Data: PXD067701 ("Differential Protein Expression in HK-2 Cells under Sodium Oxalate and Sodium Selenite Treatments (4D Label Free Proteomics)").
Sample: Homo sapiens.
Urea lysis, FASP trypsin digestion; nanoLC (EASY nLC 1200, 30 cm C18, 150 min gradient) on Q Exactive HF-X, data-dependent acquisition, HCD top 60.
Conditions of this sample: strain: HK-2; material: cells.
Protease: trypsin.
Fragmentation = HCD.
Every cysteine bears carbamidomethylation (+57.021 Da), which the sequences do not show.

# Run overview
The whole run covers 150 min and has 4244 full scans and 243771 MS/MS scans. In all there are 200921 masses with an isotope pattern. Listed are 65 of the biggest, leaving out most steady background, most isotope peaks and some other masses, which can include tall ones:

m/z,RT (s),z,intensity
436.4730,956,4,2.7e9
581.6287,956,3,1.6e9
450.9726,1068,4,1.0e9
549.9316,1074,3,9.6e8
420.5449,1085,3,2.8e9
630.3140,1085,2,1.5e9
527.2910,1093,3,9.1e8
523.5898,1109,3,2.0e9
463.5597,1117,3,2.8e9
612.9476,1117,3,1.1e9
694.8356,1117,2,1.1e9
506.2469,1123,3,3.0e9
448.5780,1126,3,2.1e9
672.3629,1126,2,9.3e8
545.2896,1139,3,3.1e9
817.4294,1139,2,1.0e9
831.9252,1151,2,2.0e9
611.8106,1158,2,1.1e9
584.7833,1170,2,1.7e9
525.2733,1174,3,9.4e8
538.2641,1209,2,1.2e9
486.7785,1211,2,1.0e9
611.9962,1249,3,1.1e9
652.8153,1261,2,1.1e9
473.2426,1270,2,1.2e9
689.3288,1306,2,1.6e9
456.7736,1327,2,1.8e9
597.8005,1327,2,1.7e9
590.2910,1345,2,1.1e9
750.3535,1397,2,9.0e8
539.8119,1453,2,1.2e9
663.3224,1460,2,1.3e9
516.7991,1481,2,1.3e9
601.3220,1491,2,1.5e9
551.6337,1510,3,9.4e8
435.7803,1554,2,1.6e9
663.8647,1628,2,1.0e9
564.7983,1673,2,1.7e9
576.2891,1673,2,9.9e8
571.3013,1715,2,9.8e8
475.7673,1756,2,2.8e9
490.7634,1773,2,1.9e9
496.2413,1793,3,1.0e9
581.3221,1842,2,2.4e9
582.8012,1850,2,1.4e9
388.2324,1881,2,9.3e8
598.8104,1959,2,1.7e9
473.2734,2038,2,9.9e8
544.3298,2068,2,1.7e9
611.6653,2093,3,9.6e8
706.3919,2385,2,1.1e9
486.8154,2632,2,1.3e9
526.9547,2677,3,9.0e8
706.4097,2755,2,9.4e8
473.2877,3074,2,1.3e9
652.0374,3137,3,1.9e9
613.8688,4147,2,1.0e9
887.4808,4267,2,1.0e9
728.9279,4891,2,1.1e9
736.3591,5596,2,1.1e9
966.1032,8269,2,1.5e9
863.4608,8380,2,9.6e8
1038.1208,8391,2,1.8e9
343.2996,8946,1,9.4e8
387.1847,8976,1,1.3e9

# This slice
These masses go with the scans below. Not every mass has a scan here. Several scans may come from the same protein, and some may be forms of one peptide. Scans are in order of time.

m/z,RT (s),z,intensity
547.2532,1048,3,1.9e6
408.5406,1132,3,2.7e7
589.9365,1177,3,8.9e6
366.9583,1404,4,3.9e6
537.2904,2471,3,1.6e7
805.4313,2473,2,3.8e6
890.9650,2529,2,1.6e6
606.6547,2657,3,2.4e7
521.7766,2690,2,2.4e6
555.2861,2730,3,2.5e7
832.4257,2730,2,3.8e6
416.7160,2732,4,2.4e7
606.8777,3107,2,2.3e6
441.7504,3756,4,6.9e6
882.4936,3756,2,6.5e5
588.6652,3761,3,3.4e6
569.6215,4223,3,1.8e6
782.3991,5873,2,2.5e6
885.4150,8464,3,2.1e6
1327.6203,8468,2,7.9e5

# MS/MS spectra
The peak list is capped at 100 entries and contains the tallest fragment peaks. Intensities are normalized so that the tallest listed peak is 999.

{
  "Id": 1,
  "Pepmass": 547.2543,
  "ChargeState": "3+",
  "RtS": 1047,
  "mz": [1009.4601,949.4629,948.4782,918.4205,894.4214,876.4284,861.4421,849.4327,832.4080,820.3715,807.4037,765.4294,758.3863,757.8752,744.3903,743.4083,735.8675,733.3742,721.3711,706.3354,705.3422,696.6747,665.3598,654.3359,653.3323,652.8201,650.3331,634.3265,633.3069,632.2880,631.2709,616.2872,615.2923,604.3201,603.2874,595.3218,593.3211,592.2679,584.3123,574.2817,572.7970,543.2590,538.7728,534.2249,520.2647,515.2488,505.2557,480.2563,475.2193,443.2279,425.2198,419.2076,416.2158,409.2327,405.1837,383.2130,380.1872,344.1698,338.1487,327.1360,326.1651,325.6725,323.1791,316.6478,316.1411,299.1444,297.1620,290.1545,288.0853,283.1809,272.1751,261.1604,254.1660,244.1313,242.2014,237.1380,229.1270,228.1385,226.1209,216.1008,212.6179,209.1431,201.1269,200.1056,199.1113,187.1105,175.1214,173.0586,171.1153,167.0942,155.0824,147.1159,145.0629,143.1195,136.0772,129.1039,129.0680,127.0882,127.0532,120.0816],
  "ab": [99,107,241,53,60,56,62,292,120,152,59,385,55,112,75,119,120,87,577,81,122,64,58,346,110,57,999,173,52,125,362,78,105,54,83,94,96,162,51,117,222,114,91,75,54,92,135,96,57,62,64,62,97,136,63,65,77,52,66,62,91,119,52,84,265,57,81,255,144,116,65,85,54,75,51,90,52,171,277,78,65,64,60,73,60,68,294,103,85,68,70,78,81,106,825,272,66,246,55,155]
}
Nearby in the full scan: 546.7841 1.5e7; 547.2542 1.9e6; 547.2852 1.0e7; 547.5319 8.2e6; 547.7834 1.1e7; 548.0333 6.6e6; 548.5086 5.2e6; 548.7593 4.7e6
Fragment assignments: 175.12: y1 | 534.22: y4 | 631.27: y5 | 316.14: y5^2 | 254.17: b2 | 480.26: b4 | 419.21: b7^2 | 894.42: b8 | 1009.46: b9 | 237.14: b2-NH3 | 820.37: b7-NH3 | 876.43: b8-H2O
Ranking:
1) PREPLEDGDPEDDR, 0.60
Protein: Periodic tryptophan protein 1 homolog (PWP1, Q13610), if the peptide is right

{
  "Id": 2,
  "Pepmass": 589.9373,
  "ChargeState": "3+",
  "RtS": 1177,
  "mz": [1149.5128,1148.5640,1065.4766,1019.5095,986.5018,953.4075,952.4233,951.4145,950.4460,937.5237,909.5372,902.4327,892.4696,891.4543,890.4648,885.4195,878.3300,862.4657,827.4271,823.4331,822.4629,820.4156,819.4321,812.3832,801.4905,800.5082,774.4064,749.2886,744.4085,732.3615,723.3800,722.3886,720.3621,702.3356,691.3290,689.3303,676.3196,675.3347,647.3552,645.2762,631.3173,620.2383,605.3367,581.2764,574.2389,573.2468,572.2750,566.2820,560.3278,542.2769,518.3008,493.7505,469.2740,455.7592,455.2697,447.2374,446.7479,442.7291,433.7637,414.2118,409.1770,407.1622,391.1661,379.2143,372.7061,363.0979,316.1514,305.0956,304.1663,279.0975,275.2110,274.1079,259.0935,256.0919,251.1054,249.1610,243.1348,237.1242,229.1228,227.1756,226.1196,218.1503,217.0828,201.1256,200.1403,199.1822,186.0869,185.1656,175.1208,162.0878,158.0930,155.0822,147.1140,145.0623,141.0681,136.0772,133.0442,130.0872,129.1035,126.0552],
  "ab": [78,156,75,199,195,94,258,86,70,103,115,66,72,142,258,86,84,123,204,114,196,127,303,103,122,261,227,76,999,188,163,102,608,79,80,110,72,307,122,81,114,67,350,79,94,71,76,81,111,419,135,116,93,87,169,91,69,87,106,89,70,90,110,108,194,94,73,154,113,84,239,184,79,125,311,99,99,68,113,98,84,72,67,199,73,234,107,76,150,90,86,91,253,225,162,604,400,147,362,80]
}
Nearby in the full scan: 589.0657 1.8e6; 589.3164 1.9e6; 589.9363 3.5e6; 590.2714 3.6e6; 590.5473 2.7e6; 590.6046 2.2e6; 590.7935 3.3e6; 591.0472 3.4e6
Fragment assignments: 147.11: y1 | 275.21: y2 | 518.30: y5 | 605.34: y6 | 720.36: y7 | 819.43: y8 | 890.46: y9 | 1019.51: y10 | 1148.56: y11 | 631.32: y12^2 | 732.36: y14^2 | 812.38: y15^2 | 145.06: b2 | 305.10: b3 | 620.24: b6 | 749.29: b7 | 878.33: b8 | 129.10: y1-H2O | 130.09: y1-NH3 | 316.15: int(SDL) | 133.04: immonium C(cam)
Ranking:
1) SGCSDLEEAVDSGADKK, 0.99
Protein: Golgi-specific brefeldin A-resistance guanine nucleotide exchange factor 1 (GBF1, Q92538)

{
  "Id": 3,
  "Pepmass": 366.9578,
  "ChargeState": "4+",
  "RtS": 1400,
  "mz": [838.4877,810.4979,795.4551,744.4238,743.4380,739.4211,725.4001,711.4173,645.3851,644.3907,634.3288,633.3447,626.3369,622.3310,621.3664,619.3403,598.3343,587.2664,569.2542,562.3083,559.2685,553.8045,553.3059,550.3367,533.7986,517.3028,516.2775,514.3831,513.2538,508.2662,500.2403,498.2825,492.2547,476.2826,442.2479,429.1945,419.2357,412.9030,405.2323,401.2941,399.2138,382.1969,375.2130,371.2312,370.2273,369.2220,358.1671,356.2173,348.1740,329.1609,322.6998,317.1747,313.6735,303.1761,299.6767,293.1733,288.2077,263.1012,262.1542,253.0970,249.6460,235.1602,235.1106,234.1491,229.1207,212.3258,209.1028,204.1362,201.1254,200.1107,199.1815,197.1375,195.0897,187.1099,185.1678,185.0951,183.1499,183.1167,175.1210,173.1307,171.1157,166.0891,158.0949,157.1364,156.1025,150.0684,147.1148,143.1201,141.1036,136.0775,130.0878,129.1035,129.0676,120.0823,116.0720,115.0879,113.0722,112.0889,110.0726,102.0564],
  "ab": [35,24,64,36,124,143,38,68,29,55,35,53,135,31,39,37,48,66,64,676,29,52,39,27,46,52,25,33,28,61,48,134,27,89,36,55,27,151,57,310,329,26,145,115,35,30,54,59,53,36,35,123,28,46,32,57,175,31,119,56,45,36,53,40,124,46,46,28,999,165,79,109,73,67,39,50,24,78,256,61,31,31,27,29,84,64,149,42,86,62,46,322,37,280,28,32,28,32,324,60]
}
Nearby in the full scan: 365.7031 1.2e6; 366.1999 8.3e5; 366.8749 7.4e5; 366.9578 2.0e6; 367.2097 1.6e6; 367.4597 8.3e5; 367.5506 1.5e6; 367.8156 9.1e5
Fragment assignments: 175.12: y1 | 262.15: y2 | 399.21: y3 | 200.11: y3^2 | 498.28: y4 | 249.65: y4^2 | 795.46: y7 | 476.28: y8^2 | 562.31: y10^2 | 412.90: y11^3 | 229.12: b2 | 533.80: b10^2 | 158.09: y1-NH3 | 553.31: y10-H2O^2 | 201.13: a2 | 143.12: int(LG-CO) | 171.12: int(LG) | 185.10: int(PS) | 329.16: int(GDR) | 442.25: int(LGDR) | 110.07: immonium H | 112.09: immonium R-NH3 | 553.80: y10-H2O^2 13C
Ranking:
1) DILGDRPSLVHSR, 0.99
Protein: Periodic tryptophan protein 1 homolog (PWP1, Q13610)

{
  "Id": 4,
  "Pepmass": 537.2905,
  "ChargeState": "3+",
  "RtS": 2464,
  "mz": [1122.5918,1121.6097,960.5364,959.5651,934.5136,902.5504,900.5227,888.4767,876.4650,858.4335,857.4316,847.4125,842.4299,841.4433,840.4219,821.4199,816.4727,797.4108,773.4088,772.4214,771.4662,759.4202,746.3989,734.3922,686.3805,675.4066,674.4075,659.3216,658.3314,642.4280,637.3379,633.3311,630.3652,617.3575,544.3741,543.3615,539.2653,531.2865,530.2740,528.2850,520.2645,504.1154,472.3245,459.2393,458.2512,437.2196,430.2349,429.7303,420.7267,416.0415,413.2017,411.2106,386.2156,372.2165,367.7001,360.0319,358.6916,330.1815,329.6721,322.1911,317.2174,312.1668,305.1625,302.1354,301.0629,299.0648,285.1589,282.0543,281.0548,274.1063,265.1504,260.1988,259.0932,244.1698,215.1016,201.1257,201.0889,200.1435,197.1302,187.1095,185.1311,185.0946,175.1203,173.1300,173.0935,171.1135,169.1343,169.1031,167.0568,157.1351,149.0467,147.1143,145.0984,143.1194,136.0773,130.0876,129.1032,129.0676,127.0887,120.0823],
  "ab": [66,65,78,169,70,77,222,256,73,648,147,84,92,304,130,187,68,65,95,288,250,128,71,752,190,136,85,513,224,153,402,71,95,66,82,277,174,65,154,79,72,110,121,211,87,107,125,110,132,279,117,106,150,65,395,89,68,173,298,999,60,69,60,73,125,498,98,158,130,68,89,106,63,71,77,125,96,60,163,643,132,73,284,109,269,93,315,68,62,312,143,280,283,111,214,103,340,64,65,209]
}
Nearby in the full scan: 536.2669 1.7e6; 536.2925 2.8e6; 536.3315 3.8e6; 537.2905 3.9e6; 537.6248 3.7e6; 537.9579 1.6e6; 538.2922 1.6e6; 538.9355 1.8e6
Fragment assignments: 175.12: y1 | 322.19: y2 | 437.22: y3 | 637.34: y5 | 734.39: y6 | 367.70: y6^2 | 821.42: y7 | 411.21: y7^2 | 934.51: y8 | 876.47: b8 | 305.16: y2-NH3 | 520.26: y4-H2O | 358.69: y6-H2O^2 | 458.25: b4-H2O | 459.24: b4-NH3 | 530.27: b5-NH3 | 265.15: b5-H2O^2 | 658.33: b6-H2O | 659.32: b6-NH3 | 329.67: b6-H2O^2 | 386.22: b7-H2O^2 | 429.73: b8-H2O^2 | 528.29: b10-NH3^2 | 531.29: p-H2O^3 | 120.08: immonium F
Ranking:
1) QPIHAELSPVTDFR, 0.99
Protein: Splicing factor U2AF 35 kDa subunit (U2AF1, Q01081)

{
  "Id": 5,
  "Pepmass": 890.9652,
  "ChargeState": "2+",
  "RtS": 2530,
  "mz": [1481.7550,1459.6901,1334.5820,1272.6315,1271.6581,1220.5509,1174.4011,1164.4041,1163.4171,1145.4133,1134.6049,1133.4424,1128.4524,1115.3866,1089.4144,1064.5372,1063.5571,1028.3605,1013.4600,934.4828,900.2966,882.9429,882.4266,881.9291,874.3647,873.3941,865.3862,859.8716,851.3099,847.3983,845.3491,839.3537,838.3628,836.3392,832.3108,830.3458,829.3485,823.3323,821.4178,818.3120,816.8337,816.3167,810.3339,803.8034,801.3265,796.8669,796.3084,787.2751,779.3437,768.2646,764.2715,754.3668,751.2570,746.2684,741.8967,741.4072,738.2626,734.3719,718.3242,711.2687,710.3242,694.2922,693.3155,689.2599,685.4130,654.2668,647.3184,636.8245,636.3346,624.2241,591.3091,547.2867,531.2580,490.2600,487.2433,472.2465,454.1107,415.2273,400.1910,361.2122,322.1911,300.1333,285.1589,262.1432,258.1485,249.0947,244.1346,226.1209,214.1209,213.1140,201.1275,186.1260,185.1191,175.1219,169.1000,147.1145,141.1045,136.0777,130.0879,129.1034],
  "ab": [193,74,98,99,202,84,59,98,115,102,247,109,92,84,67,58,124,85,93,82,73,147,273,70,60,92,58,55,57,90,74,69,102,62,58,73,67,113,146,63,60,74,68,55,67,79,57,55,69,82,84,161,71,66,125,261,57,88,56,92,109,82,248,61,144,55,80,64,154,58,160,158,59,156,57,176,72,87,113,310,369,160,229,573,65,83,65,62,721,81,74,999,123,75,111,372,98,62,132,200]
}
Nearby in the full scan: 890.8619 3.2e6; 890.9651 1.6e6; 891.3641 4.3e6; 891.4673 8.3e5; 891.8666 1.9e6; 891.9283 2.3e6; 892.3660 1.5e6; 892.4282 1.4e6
Against scan 4, this peptide measures about 171.07 Da heavier. Shared peaks include scan 4's y1, y2 and y7.
Fragment assignments: 175.12: y1 | 322.19: y2 | 734.37: y6 | 821.42: y7 | 934.48: y8 | 1063.56: y9 | 1271.66: y11 | 636.33: y11^2 | 1481.76: y13 | 300.13: b3 | 647.32: b6 | 847.40: b8 | 1459.69: b14 | 882.43: p-NH3^2
Ranking:
1) NGQPIHAELSPVTDFR, 0.99
Protein: Splicing factor U2AF 35 kDa subunit (U2AF1, Q01081)

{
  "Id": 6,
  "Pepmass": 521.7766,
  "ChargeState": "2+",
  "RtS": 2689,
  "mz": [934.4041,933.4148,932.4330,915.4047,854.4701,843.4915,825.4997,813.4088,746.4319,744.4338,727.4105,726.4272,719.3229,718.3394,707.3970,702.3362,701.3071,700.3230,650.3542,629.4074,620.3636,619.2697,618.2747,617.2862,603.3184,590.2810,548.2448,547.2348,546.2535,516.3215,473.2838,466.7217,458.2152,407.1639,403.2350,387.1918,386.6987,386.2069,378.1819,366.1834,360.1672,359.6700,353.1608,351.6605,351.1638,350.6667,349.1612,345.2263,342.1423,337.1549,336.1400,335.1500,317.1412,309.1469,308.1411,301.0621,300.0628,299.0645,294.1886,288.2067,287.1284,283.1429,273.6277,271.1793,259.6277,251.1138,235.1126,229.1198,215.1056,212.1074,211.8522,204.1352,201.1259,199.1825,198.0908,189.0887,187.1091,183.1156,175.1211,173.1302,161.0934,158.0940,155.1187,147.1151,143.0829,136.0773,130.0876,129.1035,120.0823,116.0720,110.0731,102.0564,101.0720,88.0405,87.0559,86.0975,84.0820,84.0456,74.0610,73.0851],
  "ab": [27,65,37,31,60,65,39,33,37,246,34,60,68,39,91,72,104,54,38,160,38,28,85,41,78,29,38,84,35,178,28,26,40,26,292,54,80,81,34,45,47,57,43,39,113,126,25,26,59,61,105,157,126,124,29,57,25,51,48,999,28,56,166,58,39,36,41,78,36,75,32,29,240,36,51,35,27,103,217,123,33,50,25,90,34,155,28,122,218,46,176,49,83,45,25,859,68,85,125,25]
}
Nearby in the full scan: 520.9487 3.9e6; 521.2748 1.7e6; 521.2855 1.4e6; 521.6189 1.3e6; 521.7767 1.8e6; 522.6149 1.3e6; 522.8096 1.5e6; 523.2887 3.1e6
Fragment assignments: 175.12: y1 | 288.21: y2 | 345.23: y3 | 473.28: y4 | 620.36: y5 | 707.40: y6 | 854.47: y7 | 189.09: b2 | 158.09: y1-NH3 | 271.18: y2-NH3 | 603.32: y5-NH3 | 161.09: a2 | 74.06: immonium T | 84.05: immonium Q-NH3 | 86.10: immonium L/I | 101.07: immonium Q | 120.08: immonium F
Ranking:
1) STFSFQGLR, 0.99
Protein: Golgi-specific brefeldin A-resistance guanine nucleotide exchange factor 1 (GBF1, Q92538)

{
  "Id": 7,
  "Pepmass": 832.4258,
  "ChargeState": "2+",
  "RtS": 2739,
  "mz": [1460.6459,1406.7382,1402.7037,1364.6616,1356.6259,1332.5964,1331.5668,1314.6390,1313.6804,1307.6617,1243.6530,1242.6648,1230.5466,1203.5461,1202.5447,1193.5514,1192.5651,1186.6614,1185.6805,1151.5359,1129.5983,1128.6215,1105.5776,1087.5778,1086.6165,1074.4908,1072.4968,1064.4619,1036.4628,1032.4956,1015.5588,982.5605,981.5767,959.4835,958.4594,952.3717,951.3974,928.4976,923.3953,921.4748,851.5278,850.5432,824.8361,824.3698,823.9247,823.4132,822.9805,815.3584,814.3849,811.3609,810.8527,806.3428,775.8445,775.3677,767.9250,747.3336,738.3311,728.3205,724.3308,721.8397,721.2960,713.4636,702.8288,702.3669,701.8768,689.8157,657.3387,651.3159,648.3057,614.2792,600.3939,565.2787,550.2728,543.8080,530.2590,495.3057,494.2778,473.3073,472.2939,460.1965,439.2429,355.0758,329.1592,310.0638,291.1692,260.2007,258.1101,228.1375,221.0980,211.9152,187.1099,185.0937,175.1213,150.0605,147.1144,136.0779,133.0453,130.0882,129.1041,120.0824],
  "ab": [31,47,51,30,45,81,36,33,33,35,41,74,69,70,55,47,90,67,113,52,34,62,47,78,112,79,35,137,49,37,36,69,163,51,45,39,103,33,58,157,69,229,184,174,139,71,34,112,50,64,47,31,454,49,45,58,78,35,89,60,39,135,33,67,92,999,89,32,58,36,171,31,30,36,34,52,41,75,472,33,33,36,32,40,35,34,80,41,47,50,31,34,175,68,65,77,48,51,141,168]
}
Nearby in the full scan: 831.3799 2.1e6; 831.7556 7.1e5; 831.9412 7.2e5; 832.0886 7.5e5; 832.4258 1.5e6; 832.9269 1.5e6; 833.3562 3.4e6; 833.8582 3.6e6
Fragment assignments: 175.12: y1 | 472.29: y4 | 600.39: y5 | 713.46: y6 | 850.54: y7 | 981.58: y8 | 1128.62: y9 | 1242.66: y10 | 701.88: y11^2 | 1064.46: b9 | 1192.57: b10 | 1402.70: b12 | 1036.46: a9 | 823.41: p-H2O^2 | 823.92: p-NH3^2 | 120.08: immonium F | 133.05: immonium C(cam)
Ranking:
1) GGFCNFMHLKPISR, 0.99
Protein: Splicing factor U2AF 35 kDa subunit (U2AF1, Q01081)

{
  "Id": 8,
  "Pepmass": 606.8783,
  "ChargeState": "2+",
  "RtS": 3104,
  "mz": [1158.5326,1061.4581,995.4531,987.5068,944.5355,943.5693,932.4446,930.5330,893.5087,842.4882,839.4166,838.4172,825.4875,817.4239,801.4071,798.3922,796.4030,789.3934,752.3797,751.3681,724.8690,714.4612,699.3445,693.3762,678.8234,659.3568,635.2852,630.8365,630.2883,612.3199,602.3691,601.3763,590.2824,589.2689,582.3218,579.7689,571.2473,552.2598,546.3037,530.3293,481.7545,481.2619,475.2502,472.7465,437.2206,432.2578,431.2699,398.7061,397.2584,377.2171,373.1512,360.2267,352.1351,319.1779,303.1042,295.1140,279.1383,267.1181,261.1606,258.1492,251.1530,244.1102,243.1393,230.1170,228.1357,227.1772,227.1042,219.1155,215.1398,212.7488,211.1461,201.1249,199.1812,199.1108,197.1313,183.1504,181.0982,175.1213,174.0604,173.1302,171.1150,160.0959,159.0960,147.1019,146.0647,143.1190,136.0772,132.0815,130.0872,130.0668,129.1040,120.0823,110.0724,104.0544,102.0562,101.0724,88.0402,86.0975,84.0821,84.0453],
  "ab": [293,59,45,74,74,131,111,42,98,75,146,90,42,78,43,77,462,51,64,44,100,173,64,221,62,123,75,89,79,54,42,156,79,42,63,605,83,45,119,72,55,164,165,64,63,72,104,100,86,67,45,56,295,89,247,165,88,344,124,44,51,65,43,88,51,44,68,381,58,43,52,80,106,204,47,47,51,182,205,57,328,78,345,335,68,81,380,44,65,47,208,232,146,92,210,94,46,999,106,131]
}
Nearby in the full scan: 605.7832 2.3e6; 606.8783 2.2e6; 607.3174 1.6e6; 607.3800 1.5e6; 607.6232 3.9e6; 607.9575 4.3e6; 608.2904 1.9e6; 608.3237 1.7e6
Fragment assignments: 261.16: y2 | 360.23: y3 | 431.27: y4 | 530.33: y5 | 601.38: y6 | 714.46: y7 | 943.57: y9 | 171.12: b2 | 129.10: y1-H2O | 130.09: y1-NH3 | 825.49: y8-NH3 | 143.12: a2 | 84.05: immonium Q-NH3 | 84.08: immonium K-NH3 | 86.10: immonium L/I | 101.07: immonium Q
Ranking:
1) LGVTQLAVAVNK, 0.95
Protein: HBS1-like protein (HBS1L, Q9Y450)

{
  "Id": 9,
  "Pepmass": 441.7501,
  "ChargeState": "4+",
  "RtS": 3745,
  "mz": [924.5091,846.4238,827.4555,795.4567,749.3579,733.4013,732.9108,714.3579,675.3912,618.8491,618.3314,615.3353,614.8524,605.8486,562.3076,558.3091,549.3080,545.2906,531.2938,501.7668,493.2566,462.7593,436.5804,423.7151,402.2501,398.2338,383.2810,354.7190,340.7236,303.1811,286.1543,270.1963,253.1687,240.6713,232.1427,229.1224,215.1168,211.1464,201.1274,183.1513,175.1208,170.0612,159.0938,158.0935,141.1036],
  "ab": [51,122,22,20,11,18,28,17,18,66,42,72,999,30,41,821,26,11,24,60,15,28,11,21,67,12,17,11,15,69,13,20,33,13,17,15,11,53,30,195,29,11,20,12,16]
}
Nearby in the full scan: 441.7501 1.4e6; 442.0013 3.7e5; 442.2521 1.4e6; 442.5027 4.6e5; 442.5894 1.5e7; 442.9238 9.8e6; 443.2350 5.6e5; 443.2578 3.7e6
Relative to scan 3, the neutral mass is about 299.17 Da heavier. Shared peaks include that scan's y1, y7 and y10^2.
Fragment assignments: 175.12: y1 | 795.46: y7 | 398.23: y7^2 | 562.31: y10^2 | 618.85: y11^2 | 675.39: y12^2 | 732.91: y13^2 | 158.09: y1-NH3 | 159.09: immonium W
Ranking:
1) IWDILGDRPSLVHSR, 0.90
Protein: Periodic tryptophan protein 1 homolog (PWP1, Q13610)

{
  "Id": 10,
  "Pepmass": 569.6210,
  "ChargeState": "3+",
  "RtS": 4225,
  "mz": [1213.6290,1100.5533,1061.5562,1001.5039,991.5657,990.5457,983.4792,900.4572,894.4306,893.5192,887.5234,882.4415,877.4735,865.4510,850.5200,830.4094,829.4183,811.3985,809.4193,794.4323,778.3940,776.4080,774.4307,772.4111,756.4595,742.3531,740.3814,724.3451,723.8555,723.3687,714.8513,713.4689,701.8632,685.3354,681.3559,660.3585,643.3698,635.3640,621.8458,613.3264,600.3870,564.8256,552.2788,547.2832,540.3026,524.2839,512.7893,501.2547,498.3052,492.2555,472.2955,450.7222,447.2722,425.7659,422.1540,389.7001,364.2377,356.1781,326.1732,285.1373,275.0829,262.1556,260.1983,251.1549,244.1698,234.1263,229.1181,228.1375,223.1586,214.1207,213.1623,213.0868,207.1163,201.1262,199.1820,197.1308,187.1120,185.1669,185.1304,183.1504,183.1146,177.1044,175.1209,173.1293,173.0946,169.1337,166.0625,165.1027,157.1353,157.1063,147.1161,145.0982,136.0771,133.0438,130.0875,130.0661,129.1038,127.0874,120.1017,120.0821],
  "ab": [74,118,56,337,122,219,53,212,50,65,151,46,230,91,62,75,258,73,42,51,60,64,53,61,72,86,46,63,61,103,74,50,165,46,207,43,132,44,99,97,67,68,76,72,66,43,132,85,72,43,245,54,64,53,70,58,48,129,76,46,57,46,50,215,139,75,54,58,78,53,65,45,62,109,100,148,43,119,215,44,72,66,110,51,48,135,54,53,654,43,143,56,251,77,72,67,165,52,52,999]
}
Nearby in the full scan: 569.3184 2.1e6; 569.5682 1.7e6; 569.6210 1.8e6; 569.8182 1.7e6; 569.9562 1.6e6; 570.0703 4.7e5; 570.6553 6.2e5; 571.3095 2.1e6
Compared with scan 7, the neutral mass is about 43.00 Da heavier. Recurring here: that scan's y1, y4, y5, y6 and y11^2.
Fragment assignments: 175.12: y1 | 262.16: y2 | 472.30: y4 | 600.39: y5 | 713.47: y6 | 850.52: y7 | 425.77: y7^2 | 564.83: y9^2 | 621.85: y10^2 | 701.86: y11^2 | 228.14: y4-NH3^2 | 613.33: y10-NH3^2 | 422.15: int(FCN) | 120.08: immonium F | 133.04: immonium C(cam)
Ranking:
1) (carb)-GGFCNFMHLKPISR, 0.55
Protein: Splicing factor U2AF 35 kDa subunit (U2AF1, Q01081), if the peptide is right

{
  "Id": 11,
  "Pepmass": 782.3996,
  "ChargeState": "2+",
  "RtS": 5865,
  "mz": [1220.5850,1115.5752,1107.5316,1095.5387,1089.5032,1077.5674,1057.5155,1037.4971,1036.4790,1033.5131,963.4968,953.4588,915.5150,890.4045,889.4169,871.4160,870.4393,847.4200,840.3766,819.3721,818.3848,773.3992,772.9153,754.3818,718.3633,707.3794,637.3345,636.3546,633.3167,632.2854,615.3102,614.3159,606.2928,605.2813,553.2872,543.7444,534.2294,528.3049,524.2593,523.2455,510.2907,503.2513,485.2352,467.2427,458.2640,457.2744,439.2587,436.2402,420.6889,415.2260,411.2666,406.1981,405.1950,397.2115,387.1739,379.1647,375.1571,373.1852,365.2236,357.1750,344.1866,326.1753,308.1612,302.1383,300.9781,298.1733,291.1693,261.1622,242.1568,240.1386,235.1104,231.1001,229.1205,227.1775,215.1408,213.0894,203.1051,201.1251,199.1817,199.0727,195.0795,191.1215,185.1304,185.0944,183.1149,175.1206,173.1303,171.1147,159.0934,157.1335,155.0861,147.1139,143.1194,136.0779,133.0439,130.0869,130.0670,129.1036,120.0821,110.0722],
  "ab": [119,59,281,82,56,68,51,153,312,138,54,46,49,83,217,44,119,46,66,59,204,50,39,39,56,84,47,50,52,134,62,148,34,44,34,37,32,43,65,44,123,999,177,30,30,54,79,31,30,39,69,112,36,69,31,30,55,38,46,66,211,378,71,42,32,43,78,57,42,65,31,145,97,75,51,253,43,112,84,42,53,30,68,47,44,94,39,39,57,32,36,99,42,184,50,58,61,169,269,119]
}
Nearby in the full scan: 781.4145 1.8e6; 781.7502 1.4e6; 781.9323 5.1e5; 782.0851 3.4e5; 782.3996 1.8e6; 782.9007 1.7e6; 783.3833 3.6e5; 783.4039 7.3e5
Fragment assignments: 147.11: y1 | 405.20: y3 | 605.28: y5 | 889.42: y8 | 1220.59: y11 | 718.36: y13^2 | 344.19: b3 | 457.27: b4 | 129.10: y1-H2O | 130.09: y1-NH3 | 871.42: y8-H2O | 1089.50: y10-H2O | 240.14: b2-NH3 | 439.26: b4-H2O
Ranking:
1) QKSLMSLGNEAEEK, 0.90
Protein: Zinc finger ZZ-type and EF-hand domain-containing protein 1 (ZZEF1, O43149)

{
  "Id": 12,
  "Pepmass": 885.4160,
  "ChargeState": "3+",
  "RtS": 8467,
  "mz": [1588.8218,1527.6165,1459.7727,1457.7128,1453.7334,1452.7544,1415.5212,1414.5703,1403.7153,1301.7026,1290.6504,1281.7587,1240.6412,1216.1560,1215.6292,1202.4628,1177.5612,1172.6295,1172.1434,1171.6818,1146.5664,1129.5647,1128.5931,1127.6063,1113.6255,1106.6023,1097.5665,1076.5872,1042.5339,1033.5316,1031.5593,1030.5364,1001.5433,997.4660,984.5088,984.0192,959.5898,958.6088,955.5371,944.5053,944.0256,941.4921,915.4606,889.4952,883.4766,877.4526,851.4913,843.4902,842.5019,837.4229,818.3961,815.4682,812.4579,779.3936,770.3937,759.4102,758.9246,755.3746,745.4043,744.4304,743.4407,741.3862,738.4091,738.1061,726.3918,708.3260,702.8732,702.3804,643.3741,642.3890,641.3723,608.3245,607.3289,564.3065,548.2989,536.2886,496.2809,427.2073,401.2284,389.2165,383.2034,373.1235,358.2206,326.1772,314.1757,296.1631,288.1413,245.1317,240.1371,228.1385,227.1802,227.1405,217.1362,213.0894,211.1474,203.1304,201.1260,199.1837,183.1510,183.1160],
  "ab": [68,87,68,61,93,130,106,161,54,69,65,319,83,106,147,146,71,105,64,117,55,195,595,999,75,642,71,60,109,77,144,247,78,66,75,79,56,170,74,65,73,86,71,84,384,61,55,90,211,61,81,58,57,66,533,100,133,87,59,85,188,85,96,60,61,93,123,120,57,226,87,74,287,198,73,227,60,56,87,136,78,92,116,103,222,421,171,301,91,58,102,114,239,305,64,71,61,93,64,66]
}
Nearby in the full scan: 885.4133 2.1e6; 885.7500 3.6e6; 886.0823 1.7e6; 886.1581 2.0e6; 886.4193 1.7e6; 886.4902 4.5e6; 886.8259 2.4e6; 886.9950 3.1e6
Fragment assignments: 389.22: y4 | 536.29: y5 | 607.33: y6 | 770.39: y7 | 883.48: y8 | 1030.54: y9 | 1127.61: y10 | 564.31: y10^2 | 1452.75: y13 | 288.14: b3 | 401.23: b4 | 548.30: b5 | 708.33: b6 | 1202.46: b10 | 1414.57: b12 | 1527.62: b13 | 326.18: int(PDL) | 373.12: int(CPD)
Ranking:
1) MGVLFCSSCCPDLPFIYAFGGQK, 0.99
Protein: Periodic tryptophan protein 1 homolog (PWP1, Q13610)

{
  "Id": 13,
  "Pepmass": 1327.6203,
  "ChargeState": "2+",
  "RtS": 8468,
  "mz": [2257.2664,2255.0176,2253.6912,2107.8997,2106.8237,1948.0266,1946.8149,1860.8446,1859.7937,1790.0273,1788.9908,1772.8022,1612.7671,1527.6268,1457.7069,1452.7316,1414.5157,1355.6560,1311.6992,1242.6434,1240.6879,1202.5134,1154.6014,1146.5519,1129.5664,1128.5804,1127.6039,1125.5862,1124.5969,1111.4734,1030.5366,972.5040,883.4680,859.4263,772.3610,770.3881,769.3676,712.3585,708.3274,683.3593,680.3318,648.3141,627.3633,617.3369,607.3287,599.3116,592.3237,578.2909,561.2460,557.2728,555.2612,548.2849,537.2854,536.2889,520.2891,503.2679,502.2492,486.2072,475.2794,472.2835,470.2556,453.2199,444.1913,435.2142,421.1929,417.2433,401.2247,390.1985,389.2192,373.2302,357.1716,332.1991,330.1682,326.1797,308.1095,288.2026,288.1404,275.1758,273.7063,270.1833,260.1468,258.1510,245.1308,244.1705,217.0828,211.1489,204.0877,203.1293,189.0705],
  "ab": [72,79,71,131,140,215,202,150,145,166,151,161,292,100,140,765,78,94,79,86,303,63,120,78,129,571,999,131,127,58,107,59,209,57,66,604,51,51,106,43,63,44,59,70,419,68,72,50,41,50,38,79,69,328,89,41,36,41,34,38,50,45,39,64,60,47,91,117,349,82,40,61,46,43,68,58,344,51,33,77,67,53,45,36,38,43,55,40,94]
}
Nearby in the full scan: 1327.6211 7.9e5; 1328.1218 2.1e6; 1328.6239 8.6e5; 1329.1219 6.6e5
Same neutral mass as scan 12, in a different charge state and at about the same time. Recurring here: that scan's y4, y5, y6, y7, y8, y9, y10 and y13.
Fragment assignments: 275.18: y2 | 332.20: y3 | 389.22: y4 | 536.29: y5 | 607.33: y6 | 770.39: y7 | 883.47: y8 | 1030.54: y9 | 1127.60: y10 | 1240.69: y11 | 1452.73: y13 | 1612.77: y14 | 1772.80: y15 | 189.07: b2 | 288.14: b3 | 401.22: b4 | 548.28: b5 | 708.33: b6 | 1414.52: b12 | 1527.63: b13 | 258.15: y2-NH3 | 260.15: a3 | 373.23: a4 | 680.33: a6 | 245.13: int(PF) | 270.18: int(GVL) | 308.11: int(FC) | 421.19: int(LFC) | 486.21: int(CPDL)
Ranking:
1) MGVLFCSSCCPDLPFIYAFGGQK, 0.99
Protein: Periodic tryptophan protein 1 homolog (PWP1, Q13610)

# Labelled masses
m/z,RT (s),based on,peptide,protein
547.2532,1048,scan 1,PREPLEDGDPEDDR (uncertain),"PWP1, if the peptide is right"
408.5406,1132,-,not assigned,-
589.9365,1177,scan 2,SGCSDLEEAVDSGADKK,GBF1
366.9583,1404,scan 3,DILGDRPSLVHSR,PWP1
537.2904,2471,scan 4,QPIHAELSPVTDFR,U2AF1
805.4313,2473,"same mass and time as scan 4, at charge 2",QPIHAELSPVTDFR,U2AF1
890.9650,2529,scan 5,NGQPIHAELSPVTDFR,U2AF1
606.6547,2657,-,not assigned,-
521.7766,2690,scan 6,STFSFQGLR,GBF1
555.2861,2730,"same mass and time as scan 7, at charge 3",GGFCNFMHLKPISR,U2AF1
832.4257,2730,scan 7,GGFCNFMHLKPISR,U2AF1
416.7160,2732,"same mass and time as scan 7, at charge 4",GGFCNFMHLKPISR,U2AF1
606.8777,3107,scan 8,LGVTQLAVAVNK,HBS1L
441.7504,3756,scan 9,IWDILGDRPSLVHSR,PWP1
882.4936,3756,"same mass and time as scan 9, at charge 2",IWDILGDRPSLVHSR,PWP1
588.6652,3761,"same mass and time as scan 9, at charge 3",IWDILGDRPSLVHSR,PWP1
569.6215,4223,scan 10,(carb)-GGFCNFMHLKPISR (uncertain),"U2AF1, if the peptide is right"
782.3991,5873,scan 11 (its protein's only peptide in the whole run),QKSLMSLGNEAEEK,ZZEF1 (rests on one peptide)
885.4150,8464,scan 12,MGVLFCSSCCPDLPFIYAFGGQK,PWP1
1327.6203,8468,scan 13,MGVLFCSSCCPDLPFIYAFGGQK,PWP1

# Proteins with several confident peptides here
- Scans 2 and 6: 2 peptides of Golgi-specific brefeldin A-resistance guanine nucleotide exchange factor 1 (GBF1, Q92538). These scans cover residues 660-676 and 770-778 of its 1860 residues.
- Scans 3, 9, 12 and 13: 3 peptides of Periodic tryptophan protein 1 homolog (PWP1, Q13610). These scans cover residues 412-426 and 430-452 of its 501 residues. Scan 1 may belong here too.
- Scans 4, 5 and 7: 3 peptides of Splicing factor U2AF 35 kDa subunit (U2AF1, Q01081). These scans cover residues 136-151 and 166-179 of its 240 residues. Scan 10 may belong here too.